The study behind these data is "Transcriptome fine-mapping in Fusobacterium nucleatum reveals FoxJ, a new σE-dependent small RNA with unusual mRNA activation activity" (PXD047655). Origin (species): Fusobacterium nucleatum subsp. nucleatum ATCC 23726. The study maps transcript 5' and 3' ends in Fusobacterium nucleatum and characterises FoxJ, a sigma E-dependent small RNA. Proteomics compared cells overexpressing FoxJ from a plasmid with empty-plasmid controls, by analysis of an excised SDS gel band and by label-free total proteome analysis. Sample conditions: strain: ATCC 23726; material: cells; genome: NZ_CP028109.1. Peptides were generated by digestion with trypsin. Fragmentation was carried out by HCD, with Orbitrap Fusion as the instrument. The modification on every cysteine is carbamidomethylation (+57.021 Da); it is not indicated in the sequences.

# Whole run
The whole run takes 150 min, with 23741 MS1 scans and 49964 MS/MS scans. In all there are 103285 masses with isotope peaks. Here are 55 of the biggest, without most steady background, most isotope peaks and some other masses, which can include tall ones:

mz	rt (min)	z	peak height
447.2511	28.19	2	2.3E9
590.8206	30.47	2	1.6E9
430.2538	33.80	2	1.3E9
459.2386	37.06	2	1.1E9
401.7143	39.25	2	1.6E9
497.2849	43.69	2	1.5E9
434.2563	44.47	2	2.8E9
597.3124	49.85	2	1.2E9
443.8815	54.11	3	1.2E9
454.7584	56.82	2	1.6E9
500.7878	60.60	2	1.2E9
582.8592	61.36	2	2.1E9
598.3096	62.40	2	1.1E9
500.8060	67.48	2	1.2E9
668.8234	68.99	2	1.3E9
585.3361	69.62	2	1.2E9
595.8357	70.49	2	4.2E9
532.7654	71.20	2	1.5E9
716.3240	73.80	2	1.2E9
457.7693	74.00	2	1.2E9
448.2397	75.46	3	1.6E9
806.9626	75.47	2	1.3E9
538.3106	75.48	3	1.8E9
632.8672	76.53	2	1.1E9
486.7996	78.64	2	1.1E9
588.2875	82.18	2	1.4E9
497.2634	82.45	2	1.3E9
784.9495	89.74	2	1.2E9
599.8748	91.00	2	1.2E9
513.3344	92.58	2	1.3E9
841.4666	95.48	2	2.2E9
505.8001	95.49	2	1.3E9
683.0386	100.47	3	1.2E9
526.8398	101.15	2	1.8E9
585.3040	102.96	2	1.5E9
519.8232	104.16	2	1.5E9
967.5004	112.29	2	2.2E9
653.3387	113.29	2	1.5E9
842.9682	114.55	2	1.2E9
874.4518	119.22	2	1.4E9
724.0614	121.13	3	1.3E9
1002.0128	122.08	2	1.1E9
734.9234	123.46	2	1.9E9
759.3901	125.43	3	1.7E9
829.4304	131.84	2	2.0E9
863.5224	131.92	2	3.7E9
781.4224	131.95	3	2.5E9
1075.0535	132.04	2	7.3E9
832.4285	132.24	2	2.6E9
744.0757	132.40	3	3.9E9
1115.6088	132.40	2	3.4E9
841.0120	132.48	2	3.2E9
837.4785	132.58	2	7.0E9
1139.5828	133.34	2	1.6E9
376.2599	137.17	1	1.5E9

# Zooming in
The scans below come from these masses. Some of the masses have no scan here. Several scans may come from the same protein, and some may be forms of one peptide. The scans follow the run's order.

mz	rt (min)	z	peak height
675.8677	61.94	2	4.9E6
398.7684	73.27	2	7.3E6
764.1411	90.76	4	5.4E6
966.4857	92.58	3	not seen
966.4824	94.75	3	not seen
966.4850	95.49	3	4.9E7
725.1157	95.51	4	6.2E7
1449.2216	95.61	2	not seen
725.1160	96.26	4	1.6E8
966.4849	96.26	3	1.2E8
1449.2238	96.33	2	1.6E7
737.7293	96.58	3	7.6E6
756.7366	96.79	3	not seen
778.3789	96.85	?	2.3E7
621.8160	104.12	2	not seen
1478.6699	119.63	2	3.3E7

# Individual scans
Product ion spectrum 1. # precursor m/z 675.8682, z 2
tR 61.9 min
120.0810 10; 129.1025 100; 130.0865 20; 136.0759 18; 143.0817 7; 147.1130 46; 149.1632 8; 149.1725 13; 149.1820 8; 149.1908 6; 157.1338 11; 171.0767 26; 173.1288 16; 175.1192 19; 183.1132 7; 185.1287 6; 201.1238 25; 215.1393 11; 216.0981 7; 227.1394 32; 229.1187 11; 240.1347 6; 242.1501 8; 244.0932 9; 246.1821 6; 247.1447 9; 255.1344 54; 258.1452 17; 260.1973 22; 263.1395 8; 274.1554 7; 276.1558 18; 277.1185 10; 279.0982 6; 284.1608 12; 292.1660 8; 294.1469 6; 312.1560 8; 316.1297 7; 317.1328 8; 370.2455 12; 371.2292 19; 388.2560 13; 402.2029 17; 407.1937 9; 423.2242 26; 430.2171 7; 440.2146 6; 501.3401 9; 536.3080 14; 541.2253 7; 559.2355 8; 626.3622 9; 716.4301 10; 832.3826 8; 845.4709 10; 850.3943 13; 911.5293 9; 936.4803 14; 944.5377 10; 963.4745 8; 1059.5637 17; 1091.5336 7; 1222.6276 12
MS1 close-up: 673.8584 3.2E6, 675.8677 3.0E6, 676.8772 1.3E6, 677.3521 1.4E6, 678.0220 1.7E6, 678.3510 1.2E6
ID: KYDVENTIQIK
Assignment confidence: confident
From: CbiG (HMPREF0397_0029, D5R9Z4)
Marked peaks:
147.1130: y1
260.1973: y2
388.2560: y3
501.3401: y4
716.4301: y6
845.4709: y7
944.5377: y8
1059.5637: y9
1222.6276: y10
292.1660: b2
407.1937: b3
850.3943: b7
963.4745: b8
1091.5336: b9
129.1025: y1-H2O
130.0865: y1-NH3
370.2455: y3-H2O
371.2292: y3-NH3
274.1554: b2-H2O
832.3826: b7-H2O
136.0759: Y immonium

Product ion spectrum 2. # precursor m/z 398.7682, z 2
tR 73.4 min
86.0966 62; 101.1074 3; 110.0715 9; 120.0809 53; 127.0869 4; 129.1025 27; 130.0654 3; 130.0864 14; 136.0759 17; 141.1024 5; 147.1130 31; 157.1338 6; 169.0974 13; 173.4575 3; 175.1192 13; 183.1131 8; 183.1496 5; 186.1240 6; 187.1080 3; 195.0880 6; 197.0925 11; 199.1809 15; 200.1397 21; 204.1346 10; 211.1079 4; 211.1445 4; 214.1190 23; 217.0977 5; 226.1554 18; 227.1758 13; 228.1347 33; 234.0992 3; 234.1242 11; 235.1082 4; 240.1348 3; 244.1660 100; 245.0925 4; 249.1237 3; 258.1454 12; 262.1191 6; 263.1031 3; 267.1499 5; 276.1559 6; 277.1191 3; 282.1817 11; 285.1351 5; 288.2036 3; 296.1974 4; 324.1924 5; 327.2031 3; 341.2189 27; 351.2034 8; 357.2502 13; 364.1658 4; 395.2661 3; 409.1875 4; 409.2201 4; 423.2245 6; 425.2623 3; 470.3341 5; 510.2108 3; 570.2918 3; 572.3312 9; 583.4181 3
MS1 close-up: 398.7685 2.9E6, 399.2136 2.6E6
ID: VNILLPK
Assignment confidence: confident
From: CbiG (HMPREF0397_0029, D5R9Z4)
Marked peaks:
147.1130: y1
244.1660: y2
357.2502: y3
470.3341: y4
583.4181: y5
214.1190: b2
327.2031: b3
129.1025: y1-H2O
130.0864: y1-NH3
226.1554: y2-H2O
197.0925: b2-NH3
186.1240: a2
341.2189: NIL internal
86.0966: L/I immonium
101.1074: K immonium

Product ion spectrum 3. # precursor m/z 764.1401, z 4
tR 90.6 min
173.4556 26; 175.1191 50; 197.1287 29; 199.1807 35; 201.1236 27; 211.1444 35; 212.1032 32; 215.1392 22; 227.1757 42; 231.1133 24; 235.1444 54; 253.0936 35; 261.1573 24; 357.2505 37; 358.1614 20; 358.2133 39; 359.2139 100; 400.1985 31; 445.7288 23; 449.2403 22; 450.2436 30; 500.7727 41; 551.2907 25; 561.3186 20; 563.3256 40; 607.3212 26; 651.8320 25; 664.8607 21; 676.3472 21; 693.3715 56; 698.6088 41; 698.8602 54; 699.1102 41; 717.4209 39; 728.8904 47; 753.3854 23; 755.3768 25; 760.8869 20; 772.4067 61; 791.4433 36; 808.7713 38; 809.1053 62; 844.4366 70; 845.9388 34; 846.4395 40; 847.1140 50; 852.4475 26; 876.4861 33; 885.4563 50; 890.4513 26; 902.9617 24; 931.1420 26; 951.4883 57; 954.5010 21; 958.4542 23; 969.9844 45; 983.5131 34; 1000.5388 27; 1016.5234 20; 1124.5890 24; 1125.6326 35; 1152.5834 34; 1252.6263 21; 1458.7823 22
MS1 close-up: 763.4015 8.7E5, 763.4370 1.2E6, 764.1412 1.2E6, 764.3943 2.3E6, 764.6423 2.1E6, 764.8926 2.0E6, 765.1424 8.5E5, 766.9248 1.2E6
ID: YVHDN[Deamidated]GRLPVPNFSAGGVATPADAALMRR
Assignment confidence: fairly confident
From: Pyridoxal 5'-phosphate synthase subunit PdxS (pdxS, Q8RDP7)
Marked peaks:
175.1191: y1
717.4209: y6
359.2139: y6 2+
1000.5388: y9
500.7727: y9 2+
664.8607: y13 2+
693.3715: y14 2+
728.8904: y15 2+
772.4067: y16 2+
845.9388: y17 2+
902.9617: y18 2+
951.4883: y19 2+
808.7713: y24 3+
847.1140: y25 3+
885.4563: y26 3+
931.1420: y27 3+
698.6088: y27 4+
400.1985: b3
1152.5834: b10
983.5131: y9-NH3
235.1444: a2
1124.5890: a10
197.1287: PV internal
211.1444: LP internal
212.1032: PN internal
253.0936: HD internal
698.8602: y27 4+ isotope
699.1102: y27 4+ 2nd isotope
809.1053: y24 3+ isotope
846.4395: y17 2+ isotope

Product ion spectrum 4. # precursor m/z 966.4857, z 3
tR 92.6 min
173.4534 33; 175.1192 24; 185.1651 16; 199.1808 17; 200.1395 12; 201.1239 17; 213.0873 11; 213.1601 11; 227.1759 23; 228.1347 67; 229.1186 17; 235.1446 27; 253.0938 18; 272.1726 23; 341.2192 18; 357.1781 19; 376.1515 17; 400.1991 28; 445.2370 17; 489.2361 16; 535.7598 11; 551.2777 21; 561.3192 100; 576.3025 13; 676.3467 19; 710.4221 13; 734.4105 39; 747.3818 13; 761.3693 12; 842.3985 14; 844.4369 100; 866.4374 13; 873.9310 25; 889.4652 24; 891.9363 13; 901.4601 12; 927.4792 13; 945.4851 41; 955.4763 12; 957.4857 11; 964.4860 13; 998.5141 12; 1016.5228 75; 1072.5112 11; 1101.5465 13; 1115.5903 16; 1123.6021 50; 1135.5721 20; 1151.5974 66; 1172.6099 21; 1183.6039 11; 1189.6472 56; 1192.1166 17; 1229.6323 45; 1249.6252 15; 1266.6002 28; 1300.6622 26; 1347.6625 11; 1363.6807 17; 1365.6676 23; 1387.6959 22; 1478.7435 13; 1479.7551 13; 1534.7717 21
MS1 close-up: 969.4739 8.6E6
Relative to scan 3, the neutral mass is about 156.10 Da lighter. Recurring here: scan 3's b3 and y1. Shifted by that mass: scan 3's y6 to 561.3192 (y5 here), y9 to 844.4369 (y8 here).
ID: YVHDNGRLPVPN[Deamidated]FSAGGVATPADAALMR
Assignment confidence: confident
From: Pyridoxal 5'-phosphate synthase subunit PdxS (pdxS, Q8RDP7)
Marked peaks:
175.1192: y1
561.3192: y5
676.3467: y6
747.3818: y7
844.4369: y8
945.4851: y9
1016.5228: y10
1115.5903: y11
1172.6099: y12
1229.6323: y13
1300.6622: y14
1387.6959: y15
1534.7717: y16
873.9310: y18 2+
1192.1166: y24 2+
1249.6252: y25 2+
400.1991: b3
842.3985: b7
955.4763: b8
1151.5974: b10
576.3025: b10 2+
1363.6807: b12
891.9363: b17 2+
927.4792: y9-H2O
998.5141: y10-H2O
1183.6039: y24-NH3 2+
235.1446: a2
1123.6021: a10
213.0873: PN[Deamidated] internal
228.1347: GVA internal
253.0938: HD internal

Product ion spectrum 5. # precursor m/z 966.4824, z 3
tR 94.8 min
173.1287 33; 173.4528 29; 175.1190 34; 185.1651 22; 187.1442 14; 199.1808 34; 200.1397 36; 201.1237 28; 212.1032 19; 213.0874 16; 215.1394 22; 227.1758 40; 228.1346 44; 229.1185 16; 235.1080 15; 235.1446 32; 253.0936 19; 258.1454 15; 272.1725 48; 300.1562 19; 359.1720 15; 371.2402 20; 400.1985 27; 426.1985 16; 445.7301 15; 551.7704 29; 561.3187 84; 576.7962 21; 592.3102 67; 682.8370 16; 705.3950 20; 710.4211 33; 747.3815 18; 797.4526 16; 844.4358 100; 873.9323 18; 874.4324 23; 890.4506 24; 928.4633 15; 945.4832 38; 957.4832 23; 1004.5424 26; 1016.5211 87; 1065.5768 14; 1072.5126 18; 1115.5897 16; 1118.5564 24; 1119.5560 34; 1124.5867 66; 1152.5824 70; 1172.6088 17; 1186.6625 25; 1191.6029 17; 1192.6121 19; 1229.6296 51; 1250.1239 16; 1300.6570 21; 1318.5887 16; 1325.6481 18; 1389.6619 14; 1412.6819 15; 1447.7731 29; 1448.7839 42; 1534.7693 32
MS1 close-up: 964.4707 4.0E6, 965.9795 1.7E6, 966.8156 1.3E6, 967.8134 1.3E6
ID: YVHDN[Deamidated]GRLPVPNFSAGGVATPADAALMR
Assignment confidence: doubtful
From: Pyridoxal 5'-phosphate synthase subunit PdxS (pdxS, Q8RDP7), if the peptide is right
Marked peaks:
175.1190: y1
561.3187: y5
747.3815: y7
844.4358: y8
945.4832: y9
1016.5211: y10
1115.5897: y11
1172.6088: y12
1229.6296: y13
1534.7693: y16
400.1985: b3
1152.5824: b10
576.7962: b10 2+
928.4633: y9-NH3
235.1446: a2
1124.5867: a10
228.1346: GVA internal
359.1720: PNF internal
426.1985: PADAA internal

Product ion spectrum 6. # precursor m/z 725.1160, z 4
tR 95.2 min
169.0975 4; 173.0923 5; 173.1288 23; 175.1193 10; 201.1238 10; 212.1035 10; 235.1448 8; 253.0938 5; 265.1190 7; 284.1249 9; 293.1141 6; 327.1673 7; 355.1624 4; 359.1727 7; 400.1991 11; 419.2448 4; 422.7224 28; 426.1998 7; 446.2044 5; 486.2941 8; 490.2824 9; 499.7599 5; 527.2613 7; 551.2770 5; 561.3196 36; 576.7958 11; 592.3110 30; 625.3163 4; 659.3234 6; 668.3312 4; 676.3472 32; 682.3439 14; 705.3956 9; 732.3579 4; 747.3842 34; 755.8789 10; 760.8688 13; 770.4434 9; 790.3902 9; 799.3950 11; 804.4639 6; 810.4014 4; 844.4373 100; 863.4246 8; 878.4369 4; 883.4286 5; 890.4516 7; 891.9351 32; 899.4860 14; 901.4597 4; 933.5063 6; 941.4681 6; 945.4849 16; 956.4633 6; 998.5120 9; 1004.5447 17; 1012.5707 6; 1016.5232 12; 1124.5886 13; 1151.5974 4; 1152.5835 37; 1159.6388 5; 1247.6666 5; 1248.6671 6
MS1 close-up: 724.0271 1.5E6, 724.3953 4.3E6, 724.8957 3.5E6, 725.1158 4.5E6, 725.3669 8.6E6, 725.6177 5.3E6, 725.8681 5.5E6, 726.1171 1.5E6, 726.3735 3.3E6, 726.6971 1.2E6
Same neutral mass as scan 4, at another charge, but 3 min later. A modification may sit on another residue here, which would move the fragments between the two sites. The peaks in common include that scan's b17 2+, y1, y5, y6, y7, y8, y9 and y10.
ID: YVHDN[Deamidated]GRLPVPNFSAGGVATPADAALMR
Assignment confidence: fairly confident
From: Pyridoxal 5'-phosphate synthase subunit PdxS (pdxS, Q8RDP7)
Marked peaks:
175.1193: y1
419.2448: y3
490.2824: y4
561.3196: y5
676.3472: y6
747.3842: y7
844.4373: y8
422.7224: y8 2+
945.4849: y9
1016.5232: y10
400.1991: b3
956.4633: b8
527.2613: b9 2+
1152.5835: b10
576.7958: b10 2+
625.3163: b11 2+
682.3439: b12 2+
755.8789: b13 2+
799.3950: b14 2+
863.4246: b16 2+
891.9351: b17 2+
941.4681: b18 2+
659.3234: y6-NH3
998.5120: y10-H2O
499.7599: y10-H2O 2+
790.3902: b14-H2O 2+
883.4286: b17-NH3 2+
235.1448: a2
1124.5886: a10
169.0975: PA internal
173.0923: AT internal
212.1035: PN internal
253.0938: HD internal
284.1249: PAD internal
355.1624: PADA internal
359.1727: PNF internal
426.1998: PADAA internal
446.2044: PNFS internal

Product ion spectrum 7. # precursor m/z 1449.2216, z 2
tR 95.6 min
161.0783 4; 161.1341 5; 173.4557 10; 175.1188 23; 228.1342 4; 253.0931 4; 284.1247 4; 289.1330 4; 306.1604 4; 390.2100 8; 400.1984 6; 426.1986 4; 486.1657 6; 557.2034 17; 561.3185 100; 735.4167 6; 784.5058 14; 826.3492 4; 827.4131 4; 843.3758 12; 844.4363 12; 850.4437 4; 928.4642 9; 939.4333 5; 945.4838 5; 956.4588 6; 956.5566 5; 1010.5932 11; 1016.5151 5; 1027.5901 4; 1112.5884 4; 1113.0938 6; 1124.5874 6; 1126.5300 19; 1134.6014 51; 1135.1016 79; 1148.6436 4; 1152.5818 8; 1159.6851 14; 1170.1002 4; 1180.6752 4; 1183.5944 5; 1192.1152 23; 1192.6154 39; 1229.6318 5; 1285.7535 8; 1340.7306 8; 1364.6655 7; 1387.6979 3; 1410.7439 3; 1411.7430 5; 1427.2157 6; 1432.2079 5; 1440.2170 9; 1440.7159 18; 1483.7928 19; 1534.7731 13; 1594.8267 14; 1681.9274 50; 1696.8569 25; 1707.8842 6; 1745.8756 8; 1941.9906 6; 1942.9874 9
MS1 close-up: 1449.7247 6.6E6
Same neutral mass as scan 6, in a different charge state and at about the same time. The peaks in common include scan 6's b3, b8, b10, y1, y5, y8, y9 and y10.
ID: YVHDN[Deamidated]GRLPVPNFSAGGVATPADAALMR
Assignment confidence: confident
From: Pyridoxal 5'-phosphate synthase subunit PdxS (pdxS, Q8RDP7)
Marked peaks:
175.1188: y1
306.1604: y2
561.3185: y5
844.4363: y8
945.4838: y9
1016.5151: y10
1229.6318: y13
1387.6979: y15
1534.7731: y16
1745.8756: y18
1941.9906: y20
1134.6014: y23 2+
1192.1152: y24 2+
400.1984: b3
843.3758: b7
956.4588: b8
1152.5818: b10
289.1330: y2-NH3
827.4131: y8-NH3
928.4642: y9-NH3
1183.5944: y24-NH3 2+
826.3492: b7-NH3
939.4333: b8-NH3
1124.5874: a10
1440.2170: parent-H2O 2+
1440.7159: parent-NH3 2+
228.1342: GVA internal
253.0931: HD internal
284.1247: PAD internal
426.1986: PADAA internal
1135.1016: y23 2+ isotope
1192.6154: y24 2+ isotope
1942.9874: y20 isotope

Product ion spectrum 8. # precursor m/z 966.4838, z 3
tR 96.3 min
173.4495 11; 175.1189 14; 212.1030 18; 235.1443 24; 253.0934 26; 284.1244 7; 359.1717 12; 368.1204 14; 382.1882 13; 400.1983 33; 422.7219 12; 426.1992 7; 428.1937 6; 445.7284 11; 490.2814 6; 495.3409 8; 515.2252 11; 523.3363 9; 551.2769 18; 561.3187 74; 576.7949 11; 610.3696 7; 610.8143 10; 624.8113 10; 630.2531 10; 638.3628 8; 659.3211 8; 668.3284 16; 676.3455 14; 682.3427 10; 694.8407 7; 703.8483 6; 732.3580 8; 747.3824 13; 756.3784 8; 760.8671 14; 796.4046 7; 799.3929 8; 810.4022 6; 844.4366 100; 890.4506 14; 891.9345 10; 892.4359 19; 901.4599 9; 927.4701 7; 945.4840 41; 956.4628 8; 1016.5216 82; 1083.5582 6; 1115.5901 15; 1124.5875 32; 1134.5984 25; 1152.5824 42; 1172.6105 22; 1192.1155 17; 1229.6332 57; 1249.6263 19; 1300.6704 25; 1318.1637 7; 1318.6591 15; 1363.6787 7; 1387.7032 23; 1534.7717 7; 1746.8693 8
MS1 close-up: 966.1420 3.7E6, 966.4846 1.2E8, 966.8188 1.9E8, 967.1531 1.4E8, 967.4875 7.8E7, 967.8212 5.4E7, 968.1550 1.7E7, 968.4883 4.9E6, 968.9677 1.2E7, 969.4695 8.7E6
Same neutral mass as scan 7, in a different charge state. Recurring here: scan 7's y8, y9, y10, y13, y15, y16, y23 2+ and y24 2+.
ID: YVHDN[Deamidated]GRLPVPNFSAGGVATPADAALMR
Assignment confidence: confident
From: Pyridoxal 5'-phosphate synthase subunit PdxS (pdxS, Q8RDP7)
Marked peaks:
175.1189: y1
490.2814: y4
561.3187: y5
676.3455: y6
747.3824: y7
844.4366: y8
422.7219: y8 2+
945.4840: y9
1016.5216: y10
1115.5901: y11
1172.6105: y12
1229.6332: y13
1300.6704: y14
1387.7032: y15
1534.7717: y16
1134.5984: y23 2+
1192.1155: y24 2+
1318.1637: y26 2+
400.1983: b3
515.2252: b4
630.2531: b5
956.4628: b8
1152.5824: b10
576.7949: b10 2+
1249.6263: b11
1363.6787: b12
682.3427: b12 2+
799.3929: b14 2+
891.9345: b17 2+
659.3211: y6-NH3
927.4701: y9-H2O
382.1882: b3-H2O
235.1443: a2
1124.5875: a10
212.1030: PN internal
253.0934: HD internal
284.1244: PAD internal
359.1717: PNF internal
368.1204: HDN[Deamidated] internal
426.1992: PADAA internal
892.4359: b17 2+ isotope
1318.6591: y26 2+ isotope

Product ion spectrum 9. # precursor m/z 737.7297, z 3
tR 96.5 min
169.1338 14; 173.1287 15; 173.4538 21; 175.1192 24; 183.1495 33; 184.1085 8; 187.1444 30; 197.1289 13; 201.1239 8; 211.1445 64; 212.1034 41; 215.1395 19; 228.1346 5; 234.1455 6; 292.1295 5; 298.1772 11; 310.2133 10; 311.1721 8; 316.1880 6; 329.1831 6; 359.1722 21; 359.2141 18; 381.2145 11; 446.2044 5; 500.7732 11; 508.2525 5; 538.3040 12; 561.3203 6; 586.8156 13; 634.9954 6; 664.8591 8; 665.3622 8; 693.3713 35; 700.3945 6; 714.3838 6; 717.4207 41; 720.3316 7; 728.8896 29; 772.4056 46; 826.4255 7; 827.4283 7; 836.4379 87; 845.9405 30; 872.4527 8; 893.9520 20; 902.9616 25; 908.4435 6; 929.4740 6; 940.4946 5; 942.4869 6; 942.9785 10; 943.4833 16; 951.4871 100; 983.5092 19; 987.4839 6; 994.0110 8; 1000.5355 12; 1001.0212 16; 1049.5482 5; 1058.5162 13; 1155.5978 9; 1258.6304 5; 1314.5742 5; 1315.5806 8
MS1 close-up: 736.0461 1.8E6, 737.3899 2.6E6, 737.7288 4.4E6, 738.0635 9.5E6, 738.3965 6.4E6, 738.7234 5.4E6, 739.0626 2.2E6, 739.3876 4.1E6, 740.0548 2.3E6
Against scan 3, this peptide measures about 842.36 Da lighter. Shared peaks include scan 3's y9 2+, y13 2+, y14 2+, y15 2+, y16 2+, y17 2+, y18 2+ and y19 2+. Shifted by that mass: scan 3's b10 to 310.2133 (b3 here).
ID: LPVPNFSAGGVATPADAALMRR
Assignment confidence: confident
From: Pyridoxal 5'-phosphate synthase subunit PdxS (pdxS, Q8RDP7)
Marked peaks:
175.1192: y1
717.4207: y6
359.2141: y6 2+
1000.5355: y9
500.7732: y9 2+
586.8156: y11 2+
664.8591: y13 2+
693.3713: y14 2+
728.8896: y15 2+
772.4056: y16 2+
845.9405: y17 2+
902.9616: y18 2+
951.4871: y19 2+
1001.0212: y20 2+
1049.5482: y21 2+
211.1445: b2
310.2133: b3
940.4946: b10
700.3945: y6-NH3
983.5092: y9-NH3
1155.5978: y11-NH3
893.9520: y18-H2O 2+
942.4869: y19-H2O 2+
942.9785: y19-NH3 2+
183.1495: a2
169.1338: PV-CO internal
184.1085: PN-CO internal
197.1289: PV internal
212.1034: PN internal
228.1346: GVA internal
311.1721: VPN internal
329.1831: GVAT internal
359.1722: PNF internal
446.2044: PNFS internal
665.3622: y13 2+ isotope
943.4833: y19-NH3 2+ isotope

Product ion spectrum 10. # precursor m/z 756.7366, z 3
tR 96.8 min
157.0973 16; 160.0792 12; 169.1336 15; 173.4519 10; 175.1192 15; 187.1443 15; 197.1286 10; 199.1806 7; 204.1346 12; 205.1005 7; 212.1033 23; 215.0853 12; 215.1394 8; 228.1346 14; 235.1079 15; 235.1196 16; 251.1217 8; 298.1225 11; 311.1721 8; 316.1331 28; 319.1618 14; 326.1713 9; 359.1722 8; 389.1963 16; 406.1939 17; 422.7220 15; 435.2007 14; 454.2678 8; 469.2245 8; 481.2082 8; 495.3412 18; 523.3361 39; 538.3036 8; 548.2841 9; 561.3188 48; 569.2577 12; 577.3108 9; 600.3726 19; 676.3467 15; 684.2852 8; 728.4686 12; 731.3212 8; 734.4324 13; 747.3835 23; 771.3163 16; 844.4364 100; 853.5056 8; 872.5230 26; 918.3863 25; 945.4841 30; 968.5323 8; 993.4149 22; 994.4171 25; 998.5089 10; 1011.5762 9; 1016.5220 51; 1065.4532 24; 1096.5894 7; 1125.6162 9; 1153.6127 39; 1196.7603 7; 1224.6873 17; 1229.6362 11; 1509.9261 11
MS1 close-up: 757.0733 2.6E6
Relative to scan 7, the neutral mass is about 629.24 Da lighter. Recurring here: that scan's y1, y5, y8, y9, y10 and y13. Shifted by that mass: scan 7's b10 to 523.3361 (b5 here).
ID: GRLPVPNFSAGGVATPADAALMR
Assignment confidence: confident
From: Pyridoxal 5'-phosphate synthase subunit PdxS (pdxS, Q8RDP7)
Marked peaks:
175.1192: y1
561.3188: y5
676.3467: y6
747.3835: y7
844.4364: y8
422.7220: y8 2+
945.4841: y9
1016.5220: y10
1229.6362: y13
523.3361: b5
734.4324: b7
968.5323: b9
1096.5894: b11
1153.6127: b12
577.3108: b12 2+
998.5089: y10-H2O
495.3412: a5
1125.6162: a12
157.0973: GV internal
169.1336: PV-CO internal
197.1286: PV internal
212.1033: PN internal
228.1346: GVA internal
235.1079: FS internal
311.1721: VPN internal
359.1722: PNF internal

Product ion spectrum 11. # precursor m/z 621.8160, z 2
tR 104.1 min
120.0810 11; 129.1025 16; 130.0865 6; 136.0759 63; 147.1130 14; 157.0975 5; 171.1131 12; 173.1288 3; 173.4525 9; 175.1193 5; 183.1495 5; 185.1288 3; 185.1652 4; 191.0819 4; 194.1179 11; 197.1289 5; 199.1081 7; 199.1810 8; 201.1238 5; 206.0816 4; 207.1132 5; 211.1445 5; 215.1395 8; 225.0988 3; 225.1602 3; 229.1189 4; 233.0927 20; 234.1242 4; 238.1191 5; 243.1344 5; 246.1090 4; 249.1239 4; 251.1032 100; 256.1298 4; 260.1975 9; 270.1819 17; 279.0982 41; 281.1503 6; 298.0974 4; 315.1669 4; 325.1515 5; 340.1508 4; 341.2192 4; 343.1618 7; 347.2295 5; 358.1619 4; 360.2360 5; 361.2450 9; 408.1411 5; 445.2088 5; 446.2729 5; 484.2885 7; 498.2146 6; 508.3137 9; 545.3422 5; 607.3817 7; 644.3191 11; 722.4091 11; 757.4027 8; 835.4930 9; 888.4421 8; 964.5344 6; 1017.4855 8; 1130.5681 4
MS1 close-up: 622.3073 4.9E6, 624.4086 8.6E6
ID: DYEIDVFTLK
Assignment confidence: confident
From: CbiG (HMPREF0397_0029, D5R9Z4)
Marked peaks:
147.1130: y1
260.1975: y2
361.2450: y3
508.3137: y4
607.3817: y5
722.4091: y6
835.4930: y7
964.5344: y8
279.0982: b2
408.1411: b3
129.1025: y1-H2O
130.0865: y1-NH3
251.1032: a2
197.1289: TL-H2O internal
201.1238: ID-CO internal
215.1395: TL internal
229.1189: ID internal
243.1344: EI internal
249.1239: FT internal
340.1508: EID-H2O internal
358.1619: EID internal
120.0810: F immonium
136.0759: Y immonium

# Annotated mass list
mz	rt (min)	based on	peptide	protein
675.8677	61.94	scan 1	KYDVENTIQIK	CbiG (D5R9Z4)
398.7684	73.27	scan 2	VNILLPK	CbiG (D5R9Z4)
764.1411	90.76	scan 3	YVHDN[Deamidated]GRLPVPNFSAGGVATPADAALMRR	pdxS
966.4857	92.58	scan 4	YVHDNGRLPVPN[Deamidated]FSAGGVATPADAALMR	pdxS
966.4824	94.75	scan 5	YVHDN[Deamidated]GRLPVPNFSAGGVATPADAALMR (only a guess)	pdxS, if the peptide is right
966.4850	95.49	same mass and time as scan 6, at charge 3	YVHDN[Deamidated]GRLPVPNFSAGGVATPADAALMR	pdxS
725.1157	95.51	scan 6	YVHDN[Deamidated]GRLPVPNFSAGGVATPADAALMR	pdxS
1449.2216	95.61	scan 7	YVHDN[Deamidated]GRLPVPNFSAGGVATPADAALMR	pdxS
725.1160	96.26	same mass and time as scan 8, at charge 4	YVHDN[Deamidated]GRLPVPNFSAGGVATPADAALMR	pdxS
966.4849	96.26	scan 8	YVHDN[Deamidated]GRLPVPNFSAGGVATPADAALMR	pdxS
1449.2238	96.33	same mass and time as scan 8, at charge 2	YVHDN[Deamidated]GRLPVPNFSAGGVATPADAALMR	pdxS
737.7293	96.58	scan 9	LPVPNFSAGGVATPADAALMRR	pdxS
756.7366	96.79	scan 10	GRLPVPNFSAGGVATPADAALMR	pdxS
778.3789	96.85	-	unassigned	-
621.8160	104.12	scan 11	DYEIDVFTLK	CbiG (D5R9Z4)
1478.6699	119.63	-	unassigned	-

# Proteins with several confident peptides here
- Scans 1, 2 and 11: 3 peptides of CbiG (HMPREF0397_0029, D5R9Z4). These scans cover residues 29-49 and 171-177 of its 337 residues.
- Scans 3, 4, 6, 7, 8, 9 and 10: 4 peptides of Pyridoxal 5'-phosphate synthase subunit PdxS (pdxS, Q8RDP7). These scans cover residues 186-214 of its 280 residues. Scan 5 may belong here too.